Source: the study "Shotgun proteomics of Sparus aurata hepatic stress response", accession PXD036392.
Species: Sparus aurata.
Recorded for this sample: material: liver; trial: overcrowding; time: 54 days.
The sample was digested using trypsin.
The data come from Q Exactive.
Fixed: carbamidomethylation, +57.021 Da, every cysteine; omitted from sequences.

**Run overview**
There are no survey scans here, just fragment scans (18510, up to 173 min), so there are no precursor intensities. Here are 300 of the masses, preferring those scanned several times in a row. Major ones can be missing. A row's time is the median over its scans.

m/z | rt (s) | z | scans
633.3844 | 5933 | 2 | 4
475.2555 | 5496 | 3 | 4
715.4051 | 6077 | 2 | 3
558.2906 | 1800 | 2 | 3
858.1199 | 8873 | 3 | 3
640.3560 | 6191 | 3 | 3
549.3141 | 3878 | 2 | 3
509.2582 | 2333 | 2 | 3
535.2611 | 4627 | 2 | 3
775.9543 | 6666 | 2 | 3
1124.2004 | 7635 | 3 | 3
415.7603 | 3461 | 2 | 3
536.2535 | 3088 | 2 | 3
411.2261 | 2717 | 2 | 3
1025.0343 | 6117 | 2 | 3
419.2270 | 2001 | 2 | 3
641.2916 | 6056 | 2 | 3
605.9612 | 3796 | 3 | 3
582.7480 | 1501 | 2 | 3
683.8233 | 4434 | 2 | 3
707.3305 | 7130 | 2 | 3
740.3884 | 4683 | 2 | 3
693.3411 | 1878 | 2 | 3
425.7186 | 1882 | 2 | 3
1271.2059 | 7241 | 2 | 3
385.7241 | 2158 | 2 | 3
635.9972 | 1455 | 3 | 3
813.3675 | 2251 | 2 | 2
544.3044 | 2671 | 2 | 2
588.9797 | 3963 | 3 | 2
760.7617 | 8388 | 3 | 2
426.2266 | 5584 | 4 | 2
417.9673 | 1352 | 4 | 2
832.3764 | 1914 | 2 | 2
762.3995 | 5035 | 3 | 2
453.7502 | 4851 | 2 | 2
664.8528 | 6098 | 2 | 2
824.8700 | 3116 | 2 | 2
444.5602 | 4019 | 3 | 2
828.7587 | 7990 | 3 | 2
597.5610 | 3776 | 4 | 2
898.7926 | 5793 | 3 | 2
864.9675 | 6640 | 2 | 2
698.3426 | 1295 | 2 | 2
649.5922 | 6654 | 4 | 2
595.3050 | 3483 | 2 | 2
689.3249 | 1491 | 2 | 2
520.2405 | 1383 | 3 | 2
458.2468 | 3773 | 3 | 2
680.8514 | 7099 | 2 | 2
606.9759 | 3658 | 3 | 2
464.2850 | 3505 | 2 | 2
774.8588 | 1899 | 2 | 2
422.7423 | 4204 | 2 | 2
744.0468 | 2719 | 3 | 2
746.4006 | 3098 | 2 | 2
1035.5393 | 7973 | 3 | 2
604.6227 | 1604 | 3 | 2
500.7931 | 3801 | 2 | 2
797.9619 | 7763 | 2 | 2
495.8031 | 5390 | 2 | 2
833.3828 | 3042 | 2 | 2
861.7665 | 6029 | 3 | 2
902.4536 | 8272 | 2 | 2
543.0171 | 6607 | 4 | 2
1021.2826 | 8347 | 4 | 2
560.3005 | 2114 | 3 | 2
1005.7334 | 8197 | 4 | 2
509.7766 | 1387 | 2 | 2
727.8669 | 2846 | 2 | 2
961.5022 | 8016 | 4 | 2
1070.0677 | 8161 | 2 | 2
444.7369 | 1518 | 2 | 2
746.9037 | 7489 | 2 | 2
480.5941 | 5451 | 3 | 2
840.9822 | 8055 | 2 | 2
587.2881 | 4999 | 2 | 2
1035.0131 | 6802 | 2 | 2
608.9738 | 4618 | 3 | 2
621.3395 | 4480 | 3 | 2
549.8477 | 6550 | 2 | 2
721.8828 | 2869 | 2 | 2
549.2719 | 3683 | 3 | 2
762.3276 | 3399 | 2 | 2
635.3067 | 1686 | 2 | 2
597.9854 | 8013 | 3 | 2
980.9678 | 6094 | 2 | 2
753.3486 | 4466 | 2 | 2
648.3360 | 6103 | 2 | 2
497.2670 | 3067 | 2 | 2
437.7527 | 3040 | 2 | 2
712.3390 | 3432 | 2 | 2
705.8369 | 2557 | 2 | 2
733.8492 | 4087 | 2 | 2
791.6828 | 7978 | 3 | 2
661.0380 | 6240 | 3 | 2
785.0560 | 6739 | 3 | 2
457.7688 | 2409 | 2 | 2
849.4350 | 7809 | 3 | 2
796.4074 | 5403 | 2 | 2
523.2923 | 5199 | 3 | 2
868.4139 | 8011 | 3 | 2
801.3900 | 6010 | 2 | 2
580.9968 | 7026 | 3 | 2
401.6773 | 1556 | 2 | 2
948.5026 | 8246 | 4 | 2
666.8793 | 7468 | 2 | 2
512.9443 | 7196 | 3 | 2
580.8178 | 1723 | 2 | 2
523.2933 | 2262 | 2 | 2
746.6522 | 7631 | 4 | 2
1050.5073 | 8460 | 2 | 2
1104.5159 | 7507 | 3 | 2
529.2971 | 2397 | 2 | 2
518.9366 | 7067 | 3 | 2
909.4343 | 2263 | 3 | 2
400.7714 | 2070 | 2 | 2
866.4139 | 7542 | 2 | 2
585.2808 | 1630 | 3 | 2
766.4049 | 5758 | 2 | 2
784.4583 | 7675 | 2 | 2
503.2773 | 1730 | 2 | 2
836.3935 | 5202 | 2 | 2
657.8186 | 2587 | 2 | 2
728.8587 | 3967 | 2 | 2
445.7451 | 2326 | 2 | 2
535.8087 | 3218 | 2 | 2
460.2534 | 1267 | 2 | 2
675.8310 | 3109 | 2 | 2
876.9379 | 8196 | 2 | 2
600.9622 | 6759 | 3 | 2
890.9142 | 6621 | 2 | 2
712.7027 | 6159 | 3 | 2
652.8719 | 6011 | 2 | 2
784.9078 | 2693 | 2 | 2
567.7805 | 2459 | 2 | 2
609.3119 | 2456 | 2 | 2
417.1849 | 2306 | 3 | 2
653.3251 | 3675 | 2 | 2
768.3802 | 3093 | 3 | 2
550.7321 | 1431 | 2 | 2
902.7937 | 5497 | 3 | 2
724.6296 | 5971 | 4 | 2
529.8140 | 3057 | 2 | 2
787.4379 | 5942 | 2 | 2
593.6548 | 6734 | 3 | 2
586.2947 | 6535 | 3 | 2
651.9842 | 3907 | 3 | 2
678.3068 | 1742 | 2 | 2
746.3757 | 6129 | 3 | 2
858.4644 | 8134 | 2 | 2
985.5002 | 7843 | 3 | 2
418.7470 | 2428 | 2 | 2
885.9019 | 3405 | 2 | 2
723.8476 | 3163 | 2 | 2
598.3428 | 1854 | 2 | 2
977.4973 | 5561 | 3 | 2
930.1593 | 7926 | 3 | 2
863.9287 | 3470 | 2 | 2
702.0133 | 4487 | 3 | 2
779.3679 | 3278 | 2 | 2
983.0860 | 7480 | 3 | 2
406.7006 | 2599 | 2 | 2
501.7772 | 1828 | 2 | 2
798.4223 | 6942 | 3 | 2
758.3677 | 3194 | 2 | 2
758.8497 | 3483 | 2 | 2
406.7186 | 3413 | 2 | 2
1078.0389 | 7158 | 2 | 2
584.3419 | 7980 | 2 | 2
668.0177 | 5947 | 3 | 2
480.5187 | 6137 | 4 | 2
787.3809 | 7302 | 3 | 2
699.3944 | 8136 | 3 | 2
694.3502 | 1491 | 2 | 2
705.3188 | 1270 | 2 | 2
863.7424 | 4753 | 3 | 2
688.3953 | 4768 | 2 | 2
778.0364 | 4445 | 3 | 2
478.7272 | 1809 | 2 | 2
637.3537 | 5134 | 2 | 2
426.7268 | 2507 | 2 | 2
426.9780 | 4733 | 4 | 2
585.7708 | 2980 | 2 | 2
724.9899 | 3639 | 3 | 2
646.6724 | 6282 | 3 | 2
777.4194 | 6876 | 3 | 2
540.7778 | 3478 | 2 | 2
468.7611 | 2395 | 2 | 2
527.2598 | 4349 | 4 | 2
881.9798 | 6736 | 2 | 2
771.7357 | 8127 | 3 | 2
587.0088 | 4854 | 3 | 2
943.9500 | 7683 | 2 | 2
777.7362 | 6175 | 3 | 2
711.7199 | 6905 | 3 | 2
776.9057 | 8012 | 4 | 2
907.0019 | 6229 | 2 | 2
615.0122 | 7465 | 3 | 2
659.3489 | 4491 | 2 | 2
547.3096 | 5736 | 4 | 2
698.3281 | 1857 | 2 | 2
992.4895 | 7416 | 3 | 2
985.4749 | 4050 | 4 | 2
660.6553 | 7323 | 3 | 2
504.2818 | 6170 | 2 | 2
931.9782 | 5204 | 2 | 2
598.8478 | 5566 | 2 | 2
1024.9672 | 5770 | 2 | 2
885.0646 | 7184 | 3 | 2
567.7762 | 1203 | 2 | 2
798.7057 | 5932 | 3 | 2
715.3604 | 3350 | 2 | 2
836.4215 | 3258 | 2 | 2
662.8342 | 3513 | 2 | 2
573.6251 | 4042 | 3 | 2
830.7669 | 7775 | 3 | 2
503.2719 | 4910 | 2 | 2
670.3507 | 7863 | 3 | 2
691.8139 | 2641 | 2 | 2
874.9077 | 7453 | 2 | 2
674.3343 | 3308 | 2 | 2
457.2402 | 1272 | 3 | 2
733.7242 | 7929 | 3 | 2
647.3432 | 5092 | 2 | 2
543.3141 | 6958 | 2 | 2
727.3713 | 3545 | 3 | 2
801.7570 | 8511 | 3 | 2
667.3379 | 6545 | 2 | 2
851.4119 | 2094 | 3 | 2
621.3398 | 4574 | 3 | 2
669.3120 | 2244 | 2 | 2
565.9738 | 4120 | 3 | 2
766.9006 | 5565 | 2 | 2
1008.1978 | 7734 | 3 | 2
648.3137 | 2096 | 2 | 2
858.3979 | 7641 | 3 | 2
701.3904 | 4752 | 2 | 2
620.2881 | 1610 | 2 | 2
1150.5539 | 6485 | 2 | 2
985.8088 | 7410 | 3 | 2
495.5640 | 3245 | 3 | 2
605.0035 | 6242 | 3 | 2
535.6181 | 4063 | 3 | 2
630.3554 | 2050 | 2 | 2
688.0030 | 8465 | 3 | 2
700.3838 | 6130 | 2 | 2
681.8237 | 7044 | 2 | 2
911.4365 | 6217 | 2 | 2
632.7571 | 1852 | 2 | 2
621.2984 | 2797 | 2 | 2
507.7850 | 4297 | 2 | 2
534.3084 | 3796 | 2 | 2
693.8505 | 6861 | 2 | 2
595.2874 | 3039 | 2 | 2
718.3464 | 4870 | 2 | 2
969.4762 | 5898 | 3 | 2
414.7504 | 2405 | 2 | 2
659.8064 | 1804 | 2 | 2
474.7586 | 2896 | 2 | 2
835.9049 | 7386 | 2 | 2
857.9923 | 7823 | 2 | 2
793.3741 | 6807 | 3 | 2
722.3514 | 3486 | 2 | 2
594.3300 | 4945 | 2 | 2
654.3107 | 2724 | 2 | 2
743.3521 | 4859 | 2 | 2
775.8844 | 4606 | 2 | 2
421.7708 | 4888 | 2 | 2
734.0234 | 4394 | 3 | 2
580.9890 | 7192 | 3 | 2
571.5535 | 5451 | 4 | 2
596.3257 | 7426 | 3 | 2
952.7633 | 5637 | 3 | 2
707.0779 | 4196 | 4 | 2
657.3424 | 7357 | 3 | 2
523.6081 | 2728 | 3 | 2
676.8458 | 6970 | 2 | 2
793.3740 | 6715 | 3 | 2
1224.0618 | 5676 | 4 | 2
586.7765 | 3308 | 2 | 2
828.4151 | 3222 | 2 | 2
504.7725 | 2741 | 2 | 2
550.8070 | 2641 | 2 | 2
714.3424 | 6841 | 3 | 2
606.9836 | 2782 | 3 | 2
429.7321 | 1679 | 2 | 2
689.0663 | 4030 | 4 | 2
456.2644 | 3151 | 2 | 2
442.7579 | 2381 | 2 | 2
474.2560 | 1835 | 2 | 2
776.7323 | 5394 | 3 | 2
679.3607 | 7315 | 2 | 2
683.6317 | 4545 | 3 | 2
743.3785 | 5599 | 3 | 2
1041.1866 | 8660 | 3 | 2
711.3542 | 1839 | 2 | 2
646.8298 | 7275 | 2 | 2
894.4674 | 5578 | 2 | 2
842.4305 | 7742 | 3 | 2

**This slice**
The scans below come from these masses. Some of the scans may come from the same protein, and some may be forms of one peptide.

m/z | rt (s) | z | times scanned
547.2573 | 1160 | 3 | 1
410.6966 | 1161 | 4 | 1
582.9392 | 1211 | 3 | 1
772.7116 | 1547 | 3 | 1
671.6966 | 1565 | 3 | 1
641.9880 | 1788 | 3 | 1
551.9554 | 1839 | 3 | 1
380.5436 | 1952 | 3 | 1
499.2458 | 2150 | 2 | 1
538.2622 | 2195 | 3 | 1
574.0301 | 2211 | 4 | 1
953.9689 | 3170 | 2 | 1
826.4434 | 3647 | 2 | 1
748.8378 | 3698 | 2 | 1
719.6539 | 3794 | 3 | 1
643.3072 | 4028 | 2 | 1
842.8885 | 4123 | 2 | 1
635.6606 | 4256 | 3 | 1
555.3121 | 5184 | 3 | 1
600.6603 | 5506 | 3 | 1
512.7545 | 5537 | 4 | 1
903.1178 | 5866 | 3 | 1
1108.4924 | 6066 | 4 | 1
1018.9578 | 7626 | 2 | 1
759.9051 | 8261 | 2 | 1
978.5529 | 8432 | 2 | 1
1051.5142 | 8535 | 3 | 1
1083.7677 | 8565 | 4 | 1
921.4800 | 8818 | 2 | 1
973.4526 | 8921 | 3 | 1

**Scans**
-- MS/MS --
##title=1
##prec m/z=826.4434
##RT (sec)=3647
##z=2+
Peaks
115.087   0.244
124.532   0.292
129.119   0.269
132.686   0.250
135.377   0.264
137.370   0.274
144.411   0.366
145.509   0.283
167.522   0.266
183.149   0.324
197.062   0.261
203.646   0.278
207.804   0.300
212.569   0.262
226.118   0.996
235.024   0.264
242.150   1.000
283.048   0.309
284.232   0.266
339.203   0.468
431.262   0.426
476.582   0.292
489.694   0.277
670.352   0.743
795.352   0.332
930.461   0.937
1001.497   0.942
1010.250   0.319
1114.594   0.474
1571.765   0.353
Sequence: ALGAPQIAGGAAQDGGGIK (0.90)
Assigned peaks:
ion	m/z
int(GAP)	226.12
b3+	242.15
int(PQI)	339.20
y5+	431.26
y15++	670.35
y11+	930.46
y12+	1001.50
y13+	1114.59

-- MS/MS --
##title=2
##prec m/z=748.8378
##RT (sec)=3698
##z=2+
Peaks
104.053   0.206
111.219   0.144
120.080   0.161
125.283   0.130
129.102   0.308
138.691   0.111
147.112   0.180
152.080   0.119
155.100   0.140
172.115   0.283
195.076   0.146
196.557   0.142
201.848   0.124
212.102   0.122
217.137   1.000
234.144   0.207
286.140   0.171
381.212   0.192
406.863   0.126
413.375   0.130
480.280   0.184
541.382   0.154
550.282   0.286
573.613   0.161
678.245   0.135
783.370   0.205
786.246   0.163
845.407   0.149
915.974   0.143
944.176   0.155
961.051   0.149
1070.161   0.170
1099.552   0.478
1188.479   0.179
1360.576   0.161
Sequence: NPESNTAGMDVFSK (0.90)
Assigned peaks:
ion	m/z
imm(M)	104.05
imm(F)	120.08
y1-H2O+	129.10
y1+	147.11
b2-NH3+	195.08
b2+	212.10
y2+	234.14
y3+	381.21
y4+	480.28
y7+	783.37

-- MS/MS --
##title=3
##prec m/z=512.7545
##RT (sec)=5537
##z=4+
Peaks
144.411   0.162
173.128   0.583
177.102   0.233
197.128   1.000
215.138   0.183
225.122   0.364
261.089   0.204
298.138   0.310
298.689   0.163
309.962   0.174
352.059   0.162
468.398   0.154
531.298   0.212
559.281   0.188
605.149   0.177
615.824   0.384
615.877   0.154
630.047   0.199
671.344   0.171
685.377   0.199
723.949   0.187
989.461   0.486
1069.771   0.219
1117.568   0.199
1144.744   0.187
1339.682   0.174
Sequence: ELDSLMEIKDDLDRNNK (0.90)
Assigned peaks:
ion	m/z
a2+	215.14
b2-H2O+	225.12
y4+	531.30
y9++	559.28
y10++	615.82
y11-H2O++	671.34
y8+	989.46

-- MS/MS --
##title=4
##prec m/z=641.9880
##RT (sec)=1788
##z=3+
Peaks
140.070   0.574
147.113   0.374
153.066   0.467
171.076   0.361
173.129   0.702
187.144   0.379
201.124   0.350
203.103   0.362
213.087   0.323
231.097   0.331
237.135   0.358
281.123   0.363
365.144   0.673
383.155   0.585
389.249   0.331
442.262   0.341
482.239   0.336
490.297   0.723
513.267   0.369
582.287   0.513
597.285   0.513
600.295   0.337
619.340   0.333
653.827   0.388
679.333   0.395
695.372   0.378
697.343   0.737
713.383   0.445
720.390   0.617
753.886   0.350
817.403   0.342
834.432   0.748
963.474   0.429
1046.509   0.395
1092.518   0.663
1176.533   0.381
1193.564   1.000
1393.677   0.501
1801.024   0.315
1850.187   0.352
Sequence: QTSTLSLTEENTETNKK (0.99)
Assigned peaks:
ion	m/z
y1+	147.11
int(LS-CO)	173.13
int(LS)	201.12
int(TE-CO)	203.10
b2-NH3+	213.09
int(TE)	231.10
y3+	389.25
y8++	482.24
y4+	490.30
b5-H2O+	513.27
y10++	597.29
b6-H2O+	600.30
y5+	619.34
y11++	653.83
y12++	697.34
b7-H2O+	713.38
y6+	720.39
y13++	753.89
y7-NH3+	817.40
y7+	834.43
y8+	963.47
y9+	1092.52
y10-NH3+	1176.53
y10+	1193.56
y12+	1393.68

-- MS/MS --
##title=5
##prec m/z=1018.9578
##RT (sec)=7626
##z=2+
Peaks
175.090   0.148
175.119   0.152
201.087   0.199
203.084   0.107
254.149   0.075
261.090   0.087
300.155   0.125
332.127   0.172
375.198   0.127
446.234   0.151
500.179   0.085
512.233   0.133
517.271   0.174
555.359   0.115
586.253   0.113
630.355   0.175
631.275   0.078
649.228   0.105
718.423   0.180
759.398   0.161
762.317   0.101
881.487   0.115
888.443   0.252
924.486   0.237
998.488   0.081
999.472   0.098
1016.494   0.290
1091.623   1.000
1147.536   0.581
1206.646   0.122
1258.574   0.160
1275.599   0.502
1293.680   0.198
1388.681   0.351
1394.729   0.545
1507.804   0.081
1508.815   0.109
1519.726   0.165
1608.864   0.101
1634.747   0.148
Sequence: AMEADMLQMQEELAAAER (0.99)
Assigned peaks:
ion	m/z
a2+	175.09
y1+	175.12
int(EA)	201.09
b2+	203.08
int(ME)	261.09
b3+	332.13
y3+	375.20
y4+	446.23
b5-H2O+	500.18
y5+	517.27
y6+	630.36
b6+	649.23
y7+	759.40
b7+	762.32
y8+	888.44
y9-H2O+	998.49
y9-NH3+	999.47
y9+	1016.49
y10+	1147.54
y11-NH3+	1258.57
y11+	1275.60
y12+	1388.68
y13+	1519.73
y14+	1634.75

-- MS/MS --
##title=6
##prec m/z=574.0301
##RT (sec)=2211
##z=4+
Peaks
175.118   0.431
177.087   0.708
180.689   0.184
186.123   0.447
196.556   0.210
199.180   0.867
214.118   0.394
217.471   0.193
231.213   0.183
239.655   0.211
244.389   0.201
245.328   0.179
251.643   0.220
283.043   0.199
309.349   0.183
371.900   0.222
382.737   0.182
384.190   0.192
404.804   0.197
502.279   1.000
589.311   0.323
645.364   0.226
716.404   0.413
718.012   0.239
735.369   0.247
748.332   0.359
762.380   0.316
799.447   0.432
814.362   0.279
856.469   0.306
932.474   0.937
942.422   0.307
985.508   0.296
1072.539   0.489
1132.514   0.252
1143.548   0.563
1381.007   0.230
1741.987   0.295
Sequence: AASTRPQDEQHSEGPLSPVMR (0.90)
Assigned peaks:
ion	m/z
y1+	175.12
y4++	251.64
y4+	502.28
y5+	589.31
y7+	799.45
y8+	856.47
y9+	985.51
y10+	1072.54

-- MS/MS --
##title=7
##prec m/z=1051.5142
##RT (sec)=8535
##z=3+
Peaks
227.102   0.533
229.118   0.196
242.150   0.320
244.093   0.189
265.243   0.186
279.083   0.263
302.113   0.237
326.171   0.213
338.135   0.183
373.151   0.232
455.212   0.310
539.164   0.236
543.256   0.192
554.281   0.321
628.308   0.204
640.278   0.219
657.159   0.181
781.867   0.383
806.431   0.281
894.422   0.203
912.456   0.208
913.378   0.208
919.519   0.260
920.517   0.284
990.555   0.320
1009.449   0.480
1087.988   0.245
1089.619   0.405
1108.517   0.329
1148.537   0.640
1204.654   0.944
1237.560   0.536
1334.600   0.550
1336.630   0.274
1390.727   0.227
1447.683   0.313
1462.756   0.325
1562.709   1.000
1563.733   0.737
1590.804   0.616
Sequence: IQLWGHAIAVDWAEPEVEVDEDTMATVK (0.90)
Assigned peaks:
ion	m/z
int(EP)	227.10
int(EV)	229.12
b2+	242.15
int(DW)	302.11
int(PEV)	326.17
int(DWA)	373.15
int(EPEV)	455.21
int(PEVEV)	554.28
y14++	781.87
b7+	806.43
y8+	894.42
b8+	919.52
b8+ 13C	920.52
b9+	990.56
y9+	1009.45
b10+	1089.62
y10+	1108.52
b11+	1204.65
y11+	1237.56
y12+	1336.63
b12+	1390.73
b14+	1590.80

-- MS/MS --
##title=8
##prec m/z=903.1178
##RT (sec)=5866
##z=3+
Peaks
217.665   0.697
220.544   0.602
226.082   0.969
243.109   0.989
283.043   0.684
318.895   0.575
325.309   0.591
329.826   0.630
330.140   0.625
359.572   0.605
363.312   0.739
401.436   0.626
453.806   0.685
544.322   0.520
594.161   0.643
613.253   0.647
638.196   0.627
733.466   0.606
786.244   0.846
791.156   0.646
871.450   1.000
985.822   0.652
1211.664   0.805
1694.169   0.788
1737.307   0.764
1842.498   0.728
Sequence: NQSSWASGEDVHVVLINPQAEEVAK (0.60)
Assigned peaks:
ion	m/z
b2-NH3+	226.08
b2+	243.11
b3+	330.14
y8+	871.45
y11+	1211.66

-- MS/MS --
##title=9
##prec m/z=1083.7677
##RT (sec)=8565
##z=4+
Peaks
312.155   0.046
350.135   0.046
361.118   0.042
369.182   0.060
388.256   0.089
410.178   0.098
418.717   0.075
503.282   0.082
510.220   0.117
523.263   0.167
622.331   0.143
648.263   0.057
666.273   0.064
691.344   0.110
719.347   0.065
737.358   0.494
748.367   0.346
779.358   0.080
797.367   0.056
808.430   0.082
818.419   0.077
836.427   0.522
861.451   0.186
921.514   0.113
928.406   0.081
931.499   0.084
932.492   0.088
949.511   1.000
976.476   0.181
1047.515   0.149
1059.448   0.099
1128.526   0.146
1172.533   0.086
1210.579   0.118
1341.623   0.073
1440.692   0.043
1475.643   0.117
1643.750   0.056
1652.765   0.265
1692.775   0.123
Sequence: HSNALVDVLPPEADSSIMMLTSDQKPDVMYADIGGMDIQK (0.90)
Assigned peaks:
ion	m/z
int(PDV)	312.16
int(YAD)	350.14
int(GGMD)	361.12
b7++	369.18
y3+	388.26
b4+	410.18
b8++	418.72
y4+	503.28
int(PPEAD)	510.22
b5+	523.26
b6+	622.33
y6+	691.34
b7-H2O+	719.35
b7+	737.36
y7+	748.37
a8+	808.43
b8-H2O+	818.42
b8+	836.43
y8+	861.45
a9+	921.51
b9-H2O+	931.50
b9-NH3+	932.49
b9+	949.51
y9+	976.48
y10+	1047.52
y31+++	1128.53
y11+	1210.58
y12+	1341.62
y13+	1440.69
y30++	1643.75
y15+	1652.77

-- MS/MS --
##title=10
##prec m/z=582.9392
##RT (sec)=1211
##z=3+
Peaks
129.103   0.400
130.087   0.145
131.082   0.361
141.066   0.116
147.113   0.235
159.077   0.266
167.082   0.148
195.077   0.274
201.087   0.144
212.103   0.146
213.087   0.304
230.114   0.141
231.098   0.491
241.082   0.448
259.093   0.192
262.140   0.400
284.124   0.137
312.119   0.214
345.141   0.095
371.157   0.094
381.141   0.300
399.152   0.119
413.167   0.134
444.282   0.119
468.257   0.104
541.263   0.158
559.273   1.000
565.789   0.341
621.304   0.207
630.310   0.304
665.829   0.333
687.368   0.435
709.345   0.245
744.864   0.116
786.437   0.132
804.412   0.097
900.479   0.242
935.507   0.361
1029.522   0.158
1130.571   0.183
Sequence: EEASAETENVKPAEDK (0.99)
Assigned peaks:
ion	m/z
y1-H2O+	129.10
y1-NH3+	130.09
int(AS-CO)	131.08
int(AS-H2O)	141.07
y1+	147.11
int(AS)	159.08
int(EA)	201.09
int(ASA-H2O)	212.10
int(ASA)	230.11
a2+	231.10
b2-H2O+	241.08
b2+	259.09
y2+	262.14
b3-H2O+	312.12
int(TEN)	345.14
b4-H2O+	399.15
int(PAED)	413.17
y5-H2O+	541.26
y5+	559.27
y10++	565.79
y11-H2O++	621.30
y11++	630.31
y12++	665.83
y6+	687.37
y13++	709.35
y14++	744.86
y7+	786.44
y8+	900.48
y9+	1029.52
y10+	1130.57

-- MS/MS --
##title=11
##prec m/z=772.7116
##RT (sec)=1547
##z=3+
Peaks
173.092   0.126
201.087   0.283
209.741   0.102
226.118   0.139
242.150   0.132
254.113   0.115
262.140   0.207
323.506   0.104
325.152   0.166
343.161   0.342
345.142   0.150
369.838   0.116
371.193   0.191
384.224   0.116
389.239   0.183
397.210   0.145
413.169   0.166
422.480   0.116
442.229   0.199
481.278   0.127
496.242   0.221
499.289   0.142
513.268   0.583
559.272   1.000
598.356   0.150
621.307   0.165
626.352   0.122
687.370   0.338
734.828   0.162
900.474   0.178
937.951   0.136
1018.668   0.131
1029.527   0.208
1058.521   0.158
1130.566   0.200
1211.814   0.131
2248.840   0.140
Relative to scan 10, this peptide measures about 569.32 Da heavier. Shared peaks include scan 10's y2+, y5+, y6+, y8+, y9+ and y10+.
Sequence: EAAAVKEEASAETENVKPAEDK (0.90)
Assigned peaks:
ion	m/z
a2+	173.09
b2+	201.09
int(AAV)	242.15
b3-H2O+	254.11
y2+	262.14
b4-H2O+	325.15
b4+	343.16
int(TEN)	345.14
int(PAED)	413.17
b5+	442.23
y5+	559.27
y11-H2O++	621.31
y6+	687.37
y8+	900.47
y17++	937.95
y9+	1029.53
y20++	1058.52
y10+	1130.57

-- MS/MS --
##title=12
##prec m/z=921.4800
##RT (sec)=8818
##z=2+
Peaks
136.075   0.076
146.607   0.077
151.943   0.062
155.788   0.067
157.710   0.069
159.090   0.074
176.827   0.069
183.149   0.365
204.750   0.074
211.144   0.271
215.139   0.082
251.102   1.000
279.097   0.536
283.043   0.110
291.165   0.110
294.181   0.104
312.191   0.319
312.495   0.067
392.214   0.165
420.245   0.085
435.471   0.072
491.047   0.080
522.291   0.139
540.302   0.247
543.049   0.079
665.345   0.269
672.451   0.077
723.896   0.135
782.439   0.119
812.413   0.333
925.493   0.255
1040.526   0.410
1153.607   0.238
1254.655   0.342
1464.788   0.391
Sequence: DYVPLTLDIFSSVTSGK (0.99)
Assigned peaks:
ion	m/z
imm(Y)	136.08
int(PL-CO)	183.15
int(PL)	211.14
int(LT)	215.14
a2+	251.10
b2+	279.10
y3+	291.17
int(PLT-H2O)	294.18
int(PLT)	312.19
y4+	392.21
int(PLTLD)	540.30
y7+	665.35
y14-H2O++	723.90
y15++	782.44
y8+	812.41
y9+	925.49
y10+	1040.53
y11+	1153.61
y12+	1254.66
y14+	1464.79

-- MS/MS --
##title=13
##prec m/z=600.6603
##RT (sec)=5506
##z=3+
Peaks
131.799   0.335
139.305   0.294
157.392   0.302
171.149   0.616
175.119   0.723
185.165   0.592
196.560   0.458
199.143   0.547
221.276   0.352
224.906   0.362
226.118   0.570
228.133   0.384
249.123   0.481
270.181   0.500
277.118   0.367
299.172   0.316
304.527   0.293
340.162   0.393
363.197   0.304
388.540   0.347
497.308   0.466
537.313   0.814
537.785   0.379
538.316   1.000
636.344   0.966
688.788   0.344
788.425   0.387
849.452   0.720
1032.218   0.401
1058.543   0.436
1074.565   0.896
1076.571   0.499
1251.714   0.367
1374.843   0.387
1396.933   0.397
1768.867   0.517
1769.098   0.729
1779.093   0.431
Sequence: VVAVQPMPQNVNVTFR via the M+1 peak (0.90)
Assigned peaks:
ion	m/z
a2+	171.15
y1+	175.12
b2+	199.14
b3+	270.18
int(AVQ)	299.17
int(PQN)	340.16
b5+	497.31
y9++	537.79
y5+	636.34
y7+	849.45
y9+	1074.57

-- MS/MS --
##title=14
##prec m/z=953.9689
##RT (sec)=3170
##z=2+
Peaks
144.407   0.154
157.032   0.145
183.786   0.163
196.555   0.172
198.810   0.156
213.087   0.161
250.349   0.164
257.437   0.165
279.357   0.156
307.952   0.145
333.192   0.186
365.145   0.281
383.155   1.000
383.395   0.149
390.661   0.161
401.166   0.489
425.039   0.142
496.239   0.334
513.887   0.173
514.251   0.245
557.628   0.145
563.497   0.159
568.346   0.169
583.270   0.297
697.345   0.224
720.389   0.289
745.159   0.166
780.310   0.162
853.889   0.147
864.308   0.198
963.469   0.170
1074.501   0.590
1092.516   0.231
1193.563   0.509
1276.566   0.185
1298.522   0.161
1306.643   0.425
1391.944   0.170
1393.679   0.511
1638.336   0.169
Against scan 4, this peptide measures about 17.02 Da lighter. Recurring here: that scan's y6+, y8+, y9+, y10+, y12+ and y12++.
Sequence: [-17.0265]-QTSTLSLTEENTETNKK (0.99)
Assigned peaks:
ion	m/z
b2+	213.09
b4-H2O+	383.16
b4+	401.17
b5-H2O+	496.24
b5+	514.25
b6-H2O+	583.27
y12++	697.35
y6+	720.39
y8+	963.47
y9-H2O+	1074.50
y9+	1092.52
y10+	1193.56
y11+	1306.64
y12+	1393.68

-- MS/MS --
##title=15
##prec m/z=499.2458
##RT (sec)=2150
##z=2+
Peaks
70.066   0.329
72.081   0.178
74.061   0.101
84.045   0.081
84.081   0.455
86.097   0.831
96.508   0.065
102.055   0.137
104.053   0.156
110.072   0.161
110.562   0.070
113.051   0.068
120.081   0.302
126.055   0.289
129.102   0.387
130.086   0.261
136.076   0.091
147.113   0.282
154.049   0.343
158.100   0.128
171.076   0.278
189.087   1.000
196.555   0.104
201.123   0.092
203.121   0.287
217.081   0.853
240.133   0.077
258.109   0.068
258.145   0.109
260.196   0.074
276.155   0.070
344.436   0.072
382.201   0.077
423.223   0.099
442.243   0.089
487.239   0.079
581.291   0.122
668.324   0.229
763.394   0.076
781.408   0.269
Sequence: SELSGTFEK (0.99)
Assigned peaks:
ion	m/z
imm(T)	74.06
imm(E-H2O)	84.05
imm(K-NH3)	84.08
imm(L/I)	86.10
imm(E)	102.06
imm(F)	120.08
y1-H2O+	129.10
y1-NH3+	130.09
y1+	147.11
a2+	189.09
int(LS)	201.12
b2+	217.08
y2-H2O+	258.15
y2+	276.16
y7-H2O++	382.20
y3+	423.22
y5+	581.29
y6+	668.32
y7-H2O+	763.39
y7+	781.41

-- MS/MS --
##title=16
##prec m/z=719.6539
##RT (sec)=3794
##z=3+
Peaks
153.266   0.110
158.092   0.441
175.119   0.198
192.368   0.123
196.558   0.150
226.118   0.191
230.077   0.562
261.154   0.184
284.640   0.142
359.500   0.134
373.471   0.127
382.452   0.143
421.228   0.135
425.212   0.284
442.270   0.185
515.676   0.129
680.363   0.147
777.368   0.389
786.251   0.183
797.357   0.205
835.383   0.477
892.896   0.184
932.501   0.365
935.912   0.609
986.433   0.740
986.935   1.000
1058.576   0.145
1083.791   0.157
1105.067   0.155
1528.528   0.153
Sequence: NATSDDTQEREIAWDSYR (0.90)
Assigned peaks:
ion	m/z
a2+	158.09
y1+	175.12
y3+	425.21
y12++	777.37
y6+	797.36
y15++	935.91
y16++	986.43
y16++ 13C	986.94

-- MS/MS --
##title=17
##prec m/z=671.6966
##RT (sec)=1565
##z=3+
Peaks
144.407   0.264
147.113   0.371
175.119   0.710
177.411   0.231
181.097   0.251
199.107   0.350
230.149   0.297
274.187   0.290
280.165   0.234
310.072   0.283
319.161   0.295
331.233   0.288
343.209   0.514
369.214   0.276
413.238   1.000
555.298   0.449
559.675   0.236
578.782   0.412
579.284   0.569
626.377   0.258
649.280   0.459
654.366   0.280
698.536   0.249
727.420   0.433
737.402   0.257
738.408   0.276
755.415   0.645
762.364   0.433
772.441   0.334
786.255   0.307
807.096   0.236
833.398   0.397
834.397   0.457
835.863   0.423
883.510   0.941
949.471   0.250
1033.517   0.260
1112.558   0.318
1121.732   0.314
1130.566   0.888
Sequence: RQVGNVTKPTVAISQDGDK (0.99)
Assigned peaks:
ion	m/z
y1+	147.11
y3+	319.16
int(PTVA)	369.21
b5+	555.30
a6+	626.38
y6+	649.28
b6+	654.37
a7+	727.42
b7-H2O+	737.40
b7+	755.42
y7+	762.36
y8+	833.40
b8+	883.51
y10+	1033.52
y11-H2O+	1112.56
y11+	1130.57

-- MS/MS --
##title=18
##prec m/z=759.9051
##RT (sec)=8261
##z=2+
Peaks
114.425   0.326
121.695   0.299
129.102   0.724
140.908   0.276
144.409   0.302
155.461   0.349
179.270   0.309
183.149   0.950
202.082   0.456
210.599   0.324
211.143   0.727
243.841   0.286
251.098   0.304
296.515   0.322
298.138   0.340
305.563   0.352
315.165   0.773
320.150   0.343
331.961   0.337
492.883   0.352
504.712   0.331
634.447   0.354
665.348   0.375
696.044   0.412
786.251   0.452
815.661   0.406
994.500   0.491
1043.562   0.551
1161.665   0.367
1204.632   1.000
Sequence: NSLPLLDTFIEEK (0.90)
Assigned peaks:
ion	m/z
y1-H2O+	129.10
b2+	202.08
b3-NH3+	298.14
b3+	315.17
y5+	665.35
y8+	994.50
y10+	1204.63

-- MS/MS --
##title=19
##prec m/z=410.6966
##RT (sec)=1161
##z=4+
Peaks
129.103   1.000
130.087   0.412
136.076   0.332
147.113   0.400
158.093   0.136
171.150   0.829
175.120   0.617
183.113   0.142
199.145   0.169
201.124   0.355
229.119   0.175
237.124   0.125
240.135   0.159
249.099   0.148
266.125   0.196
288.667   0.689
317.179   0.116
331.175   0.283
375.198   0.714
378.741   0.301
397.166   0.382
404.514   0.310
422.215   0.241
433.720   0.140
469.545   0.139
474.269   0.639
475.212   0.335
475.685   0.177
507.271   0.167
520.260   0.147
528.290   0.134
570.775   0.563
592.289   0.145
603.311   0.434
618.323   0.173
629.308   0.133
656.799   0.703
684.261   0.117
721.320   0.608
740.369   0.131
Sequence: VVEGDERDHEVAER (0.99)
Assigned peaks:
ion	m/z
y1-NH3+	158.09
a2+	171.15
y1+	175.12
b2+	199.15
int(VE-CO)	201.12
int(VE)	229.12
y3+	375.20
y4+	474.27
y9++	570.78
y5+	603.31
y11++	656.80
y12++	721.32
y6+	740.37

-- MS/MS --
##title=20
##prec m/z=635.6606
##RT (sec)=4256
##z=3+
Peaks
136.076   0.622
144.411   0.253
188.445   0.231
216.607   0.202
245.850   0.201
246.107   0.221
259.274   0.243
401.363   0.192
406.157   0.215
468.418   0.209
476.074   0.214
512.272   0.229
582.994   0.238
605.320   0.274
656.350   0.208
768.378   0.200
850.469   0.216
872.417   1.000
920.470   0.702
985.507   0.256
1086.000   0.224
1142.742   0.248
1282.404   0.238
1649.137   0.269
Sequence: RVQASNSELPEAEIFSK (0.60)
Assigned peaks:
ion	m/z
y5-H2O+	605.32
b6+	656.35
b8+	872.42
y8+	920.47
b9+	985.51

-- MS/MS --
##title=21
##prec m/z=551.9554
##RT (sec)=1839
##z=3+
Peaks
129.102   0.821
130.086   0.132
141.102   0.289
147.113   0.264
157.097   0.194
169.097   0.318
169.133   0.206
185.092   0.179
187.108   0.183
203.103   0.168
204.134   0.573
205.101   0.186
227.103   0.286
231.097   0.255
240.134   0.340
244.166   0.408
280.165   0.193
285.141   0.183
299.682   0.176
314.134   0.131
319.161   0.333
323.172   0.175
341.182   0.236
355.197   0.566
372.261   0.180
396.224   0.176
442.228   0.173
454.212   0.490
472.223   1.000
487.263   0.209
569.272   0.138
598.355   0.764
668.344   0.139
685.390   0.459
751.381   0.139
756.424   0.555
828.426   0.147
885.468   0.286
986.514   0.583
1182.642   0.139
Sequence: PAATMPVTEASPEKPK (0.99)
Assigned peaks:
ion	m/z
y1-H2O+	129.10
y1-NH3+	130.09
a2+	141.10
y1+	147.11
int(SP-CO)	157.10
b2+	169.10
int(SP)	185.09
int(TE-CO)	203.10
int(PE)	227.10
int(TE)	231.10
b3+	240.13
y2+	244.17
y5++	299.68
int(SPE)	314.13
b4-H2O+	323.17
b4+	341.18
int(PEK)	355.20
y3+	372.26
int(SPEK)	442.23
b5-H2O+	454.21
b5+	472.22
b6+	569.27
y5+	598.36
b7+	668.34
y6+	685.39
b8-H2O+	751.38
y7+	756.42
y8+	885.47
y9+	986.51
y11+	1182.64

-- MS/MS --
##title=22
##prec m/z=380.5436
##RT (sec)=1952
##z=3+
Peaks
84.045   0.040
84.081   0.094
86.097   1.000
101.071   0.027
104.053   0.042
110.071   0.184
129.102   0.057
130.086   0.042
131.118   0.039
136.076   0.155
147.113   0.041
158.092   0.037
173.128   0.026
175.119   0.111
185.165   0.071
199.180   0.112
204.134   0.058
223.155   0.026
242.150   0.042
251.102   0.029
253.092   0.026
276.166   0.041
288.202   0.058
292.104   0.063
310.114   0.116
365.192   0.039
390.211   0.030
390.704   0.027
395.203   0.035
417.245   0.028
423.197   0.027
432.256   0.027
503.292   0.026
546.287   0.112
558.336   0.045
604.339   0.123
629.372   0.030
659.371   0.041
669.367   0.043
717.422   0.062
Sequence: LGDHITNLTR (0.99)
Assigned peaks:
ion	m/z
imm(L/I)	86.10
imm(H)	110.07
y1-NH3+	158.09
y1+	175.12
int(DH)	253.09
y2+	276.17
int(GDH)	310.11
a4+	395.20
b4+	423.20
y4+	503.29
y5+	604.34
y6+	717.42

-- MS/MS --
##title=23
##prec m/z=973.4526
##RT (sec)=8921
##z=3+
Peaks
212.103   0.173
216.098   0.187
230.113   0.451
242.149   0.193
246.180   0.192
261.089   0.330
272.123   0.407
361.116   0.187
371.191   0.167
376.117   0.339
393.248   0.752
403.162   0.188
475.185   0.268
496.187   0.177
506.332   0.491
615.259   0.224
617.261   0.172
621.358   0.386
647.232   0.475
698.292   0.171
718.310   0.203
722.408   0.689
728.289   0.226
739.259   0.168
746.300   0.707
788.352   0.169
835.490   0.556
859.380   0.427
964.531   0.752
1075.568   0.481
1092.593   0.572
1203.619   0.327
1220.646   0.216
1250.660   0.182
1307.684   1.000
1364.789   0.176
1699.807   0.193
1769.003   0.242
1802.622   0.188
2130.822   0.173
Sequence: AAEMEDVITQMDNYSQQELTDLFVK (0.99)
Assigned peaks:
ion	m/z
int(TQ-H2O)	212.10
int(SQ)	216.10
int(TQ)	230.11
y2+	246.18
int(EM)	261.09
b3+	272.12
int(MDN)	361.12
int(QEL)	371.19
int(MED)	376.12
y3+	393.25
b4+	403.16
int(MEDV)	475.19
y4+	506.33
y5+	621.36
b6+	647.23
a7+	718.31
y6+	722.41
b7-H2O+	728.29
b7+	746.30
y7+	835.49
b8+	859.38
y8+	964.53
y9-NH3+	1075.57
y9+	1092.59
y10-NH3+	1203.62
y10+	1220.65
y11+	1307.68
y14+	1699.81

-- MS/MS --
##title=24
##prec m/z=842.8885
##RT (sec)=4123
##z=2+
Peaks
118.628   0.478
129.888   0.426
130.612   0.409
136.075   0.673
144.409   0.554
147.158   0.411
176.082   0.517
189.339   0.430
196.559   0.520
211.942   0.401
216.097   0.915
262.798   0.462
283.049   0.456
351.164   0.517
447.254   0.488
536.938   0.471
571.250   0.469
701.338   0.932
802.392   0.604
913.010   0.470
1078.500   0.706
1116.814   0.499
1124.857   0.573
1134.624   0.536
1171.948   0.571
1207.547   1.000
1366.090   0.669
Sequence: GSAYVEFETPEEAQK (0.90)
Assigned peaks:
ion	m/z
imm(Y)	136.08
b3+	216.10
y6+	701.34
y7+	802.39
y9+	1078.50
y10+	1207.55

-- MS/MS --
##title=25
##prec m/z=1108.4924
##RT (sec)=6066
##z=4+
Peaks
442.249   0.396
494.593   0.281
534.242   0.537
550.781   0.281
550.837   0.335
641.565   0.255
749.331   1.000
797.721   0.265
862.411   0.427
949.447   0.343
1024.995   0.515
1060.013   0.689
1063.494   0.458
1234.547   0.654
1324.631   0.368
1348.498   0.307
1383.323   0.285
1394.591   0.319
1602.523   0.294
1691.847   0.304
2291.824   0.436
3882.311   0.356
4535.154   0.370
Sequence: ADFPDLSLGHQPQREDQIAPSLDDNGGYCGNNSLSQEEEK (0.60)
Assigned peaks:
ion	m/z
y4+	534.24
y6+	749.33
y7+	862.41
y8+	949.45
b19++	1060.01
y9+	1063.49
y11+	1234.55
y12+	1394.59
b15+	1691.85

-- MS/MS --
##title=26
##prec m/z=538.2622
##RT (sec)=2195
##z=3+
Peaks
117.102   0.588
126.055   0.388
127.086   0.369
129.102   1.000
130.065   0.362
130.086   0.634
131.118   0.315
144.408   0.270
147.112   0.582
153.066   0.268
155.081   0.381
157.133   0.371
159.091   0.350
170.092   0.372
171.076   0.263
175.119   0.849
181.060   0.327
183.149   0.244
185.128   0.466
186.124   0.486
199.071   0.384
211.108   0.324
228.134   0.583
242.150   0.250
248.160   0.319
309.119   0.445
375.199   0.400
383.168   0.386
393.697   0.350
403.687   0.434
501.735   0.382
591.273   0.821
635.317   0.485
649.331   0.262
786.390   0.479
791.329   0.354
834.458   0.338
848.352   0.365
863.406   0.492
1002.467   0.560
Sequence: QSQGPLSEHTNWTK (0.90)
Assigned peaks:
ion	m/z
y1-H2O+	129.10
y1-NH3+	130.09
y1+	147.11
imm(W)	159.09
b2-NH3+	199.07
y2+	248.16
b4-H2O+	383.17
y6++	393.70
y8++	501.74
y11++	635.32
y5+	649.33
y6+	786.39
y8+	1002.47

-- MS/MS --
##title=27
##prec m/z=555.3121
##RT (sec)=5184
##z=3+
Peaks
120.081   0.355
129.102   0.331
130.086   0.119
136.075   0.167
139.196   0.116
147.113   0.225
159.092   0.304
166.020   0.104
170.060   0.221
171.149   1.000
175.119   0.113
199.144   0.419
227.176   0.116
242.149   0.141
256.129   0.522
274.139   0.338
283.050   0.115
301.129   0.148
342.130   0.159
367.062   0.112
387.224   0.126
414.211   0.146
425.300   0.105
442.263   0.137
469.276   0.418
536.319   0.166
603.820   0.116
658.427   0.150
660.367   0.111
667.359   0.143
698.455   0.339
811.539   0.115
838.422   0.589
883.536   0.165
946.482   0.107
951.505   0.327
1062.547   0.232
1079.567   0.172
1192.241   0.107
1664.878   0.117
Sequence: VVSSVLQLGNMNFKK (0.99)
Assigned peaks:
ion	m/z
imm(F)	120.08
y1-H2O+	129.10
y1-NH3+	130.09
y1+	147.11
a2+	171.15
b2+	199.14
int(LQ)	242.15
int(VSS-H2O)	256.13
int(VSS)	274.14
int(SSVL)	387.22
y4+	536.32
y5+	667.36
y7+	838.42
y8+	951.51
y9-NH3+	1062.55
y9+	1079.57

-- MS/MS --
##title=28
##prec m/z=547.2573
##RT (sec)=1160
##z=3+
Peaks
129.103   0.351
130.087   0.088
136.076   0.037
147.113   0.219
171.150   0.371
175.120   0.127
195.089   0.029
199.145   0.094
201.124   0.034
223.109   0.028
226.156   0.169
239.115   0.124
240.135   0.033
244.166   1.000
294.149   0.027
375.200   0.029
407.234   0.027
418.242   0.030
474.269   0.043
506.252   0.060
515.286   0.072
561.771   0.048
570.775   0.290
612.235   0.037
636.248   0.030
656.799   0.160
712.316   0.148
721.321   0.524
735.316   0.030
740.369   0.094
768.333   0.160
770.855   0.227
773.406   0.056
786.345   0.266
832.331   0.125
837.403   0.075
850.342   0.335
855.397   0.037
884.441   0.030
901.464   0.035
Same neutral mass as scan 19, in a different charge state and at about the same time. Shared peaks include scan 19's b2+, y1+, y3+, y4+, y6+, y9++, y11++ and y12++.
Sequence: VVEGDERDHEVAER (0.90)
Assigned peaks:
ion	m/z
a2+	171.15
y1+	175.12
b2+	199.15
y3+	375.20
y4+	474.27
y8++	506.25
y9-H2O++	561.77
y9++	570.78
y11++	656.80
y12-H2O++	712.32
y12++	721.32
y6+	740.37
y13++	770.86
y7+	855.40

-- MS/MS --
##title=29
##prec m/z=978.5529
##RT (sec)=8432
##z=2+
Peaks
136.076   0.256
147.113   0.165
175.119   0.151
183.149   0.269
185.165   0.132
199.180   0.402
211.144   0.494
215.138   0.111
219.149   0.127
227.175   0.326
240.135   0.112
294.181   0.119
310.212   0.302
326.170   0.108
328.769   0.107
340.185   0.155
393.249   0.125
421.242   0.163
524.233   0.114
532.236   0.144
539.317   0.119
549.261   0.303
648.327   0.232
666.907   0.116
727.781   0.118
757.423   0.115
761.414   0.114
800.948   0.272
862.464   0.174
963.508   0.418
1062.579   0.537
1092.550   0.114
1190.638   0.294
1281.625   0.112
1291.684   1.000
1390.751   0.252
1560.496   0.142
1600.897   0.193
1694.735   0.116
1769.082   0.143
Sequence: LLEPLVTQVTTLVNSSNK (0.99)
Assigned peaks:
ion	m/z
y1+	147.11
int(PL-CO)	183.15
a2+	199.18
int(PL)	211.14
int(TL)	215.14
b2+	227.18
int(PLV)	310.21
int(LEP)	340.19
y5-NH3+	532.24
int(PLVTQ)	539.32
y5+	549.26
y6+	648.33
y7+	761.41
y15++	800.95
y8+	862.46
y9+	963.51
y10+	1062.58
y11+	1190.64
y12+	1291.68
y13+	1390.75
y15+	1600.90

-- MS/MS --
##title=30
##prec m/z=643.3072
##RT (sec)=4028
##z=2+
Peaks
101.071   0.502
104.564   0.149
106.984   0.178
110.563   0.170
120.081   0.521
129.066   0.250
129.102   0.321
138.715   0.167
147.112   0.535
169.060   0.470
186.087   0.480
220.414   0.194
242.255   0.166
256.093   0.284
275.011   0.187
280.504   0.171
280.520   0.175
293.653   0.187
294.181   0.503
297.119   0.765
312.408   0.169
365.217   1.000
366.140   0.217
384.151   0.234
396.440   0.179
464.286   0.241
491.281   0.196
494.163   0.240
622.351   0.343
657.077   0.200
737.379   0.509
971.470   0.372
Sequence: EGQSFDSAVAFK (0.99)
Assigned peaks:
ion	m/z
imm(Q)	101.07
imm(F)	120.08
y1-H2O+	129.10
y1+	147.11
b2-H2O+	169.06
int(GQ)	186.09
y2+	294.18
b3-H2O+	297.12
y3+	365.22
b4-H2O+	384.15
y4+	464.29
y6+	622.35
y7+	737.38

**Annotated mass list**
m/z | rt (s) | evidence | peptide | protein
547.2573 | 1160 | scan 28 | VVEGDERDHEVAER | f9b
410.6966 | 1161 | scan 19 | VVEGDERDHEVAER | f9b
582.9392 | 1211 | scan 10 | EEASAETENVKPAEDK | cnp
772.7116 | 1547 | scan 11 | EAAAVKEEASAETENVKPAEDK | cnp
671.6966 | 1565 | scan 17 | RQVGNVTKPTVAISQDGDK | FABP7
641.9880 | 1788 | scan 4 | QTSTLSLTEENTETNKK | stbd1
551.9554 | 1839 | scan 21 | PAATMPVTEASPEKPK | cnp
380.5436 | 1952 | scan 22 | LGDHITNLTR | Ferritin (A0A671X9N9)
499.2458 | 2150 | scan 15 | SELSGTFEK | anxa13
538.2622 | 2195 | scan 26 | QSQGPLSEHTNWTK | stbd1
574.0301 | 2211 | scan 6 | AASTRPQDEQHSEGPLSPVMR | TKFC
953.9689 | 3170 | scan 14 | [-17.0265]-QTSTLSLTEENTETNKK | stbd1
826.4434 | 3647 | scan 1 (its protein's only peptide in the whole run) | ALGAPQIAGGAAQDGGGIK | RNA helicase (A0A671Z2Y9) (rests on one peptide)
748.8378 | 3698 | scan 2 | NPESNTAGMDVFSK | CLIC1
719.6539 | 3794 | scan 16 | NATSDDTQEREIAWDSYR | stbd1
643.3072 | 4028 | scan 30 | EGQSFDSAVAFK | long-chain-fatty-acid--CoA ligase (A0A671VXI1)
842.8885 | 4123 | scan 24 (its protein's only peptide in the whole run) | GSAYVEFETPEEAQK | RNPS1 (rests on one peptide)
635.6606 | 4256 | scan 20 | RVQASNSELPEAEIFSK (uncertain) | DDC, if the peptide is right
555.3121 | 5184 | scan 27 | VVSSVLQLGNMNFKK | MYH9
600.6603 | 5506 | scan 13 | VVAVQPMPQNVNVTFR via the M+1 peak | stbd1
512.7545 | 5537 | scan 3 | ELDSLMEIKDDLDRNNK | MYH9
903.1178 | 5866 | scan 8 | NQSSWASGEDVHVVLINPQAEEVAK (uncertain) | LMNB1, if the peptide is right
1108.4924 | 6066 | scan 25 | ADFPDLSLGHQPQREDQIAPSLDDNGGYCGNNSLSQEEEK (uncertain) | stbd1, if the peptide is right
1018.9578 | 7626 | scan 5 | AMEADMLQMQEELAAAER | MYH9
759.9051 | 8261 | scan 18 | NSLPLLDTFIEEK | Zgc:136439 (A0A671V241)
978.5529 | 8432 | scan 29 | LLEPLVTQVTTLVNSSNK | ctnna1
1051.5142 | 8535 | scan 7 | IQLWGHAIAVDWAEPEVEVDEDTMATVK | A1CF
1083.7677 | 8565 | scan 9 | HSNALVDVLPPEADSSIMMLTSDQKPDVMYADIGGMDIQK | PSMC4
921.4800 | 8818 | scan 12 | DYVPLTLDIFSSVTSGK | long-chain-fatty-acid--CoA ligase (A0A671VXI1)
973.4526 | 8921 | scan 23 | AAEMEDVITQMDNYSQQELTDLFVK | a variant or close relative of GARS1

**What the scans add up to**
- Scans 3, 5 and 27: 3 peptides of Myosin-9 (MYH9, A0A671YF98). These scans cover residues 343-357, 1488-1504 and 1681-1698 of its 1961 residues.
- Scans 4, 13, 14, 16 and 26: 4 peptides of Starch-binding domain-containing protein 1 (stbd1, A0A671W389). These scans cover residues 133-150, 923-936 and 1093-1125 of its 1215 residues. Scan 25 may belong here too.
- Scans 10, 11 and 21: 3 peptides of 2',3'-cyclic-nucleotide 3'-phosphodiesterase (cnp, A0A671XM69). These scans cover residues 264-301 of its 734 residues.
- Scans 12 and 30: 2 peptides of long-chain-fatty-acid--CoA ligase (LOC115587047, A0A671VXI1). These scans cover residues 527-538 and 595-611 of its 614 residues.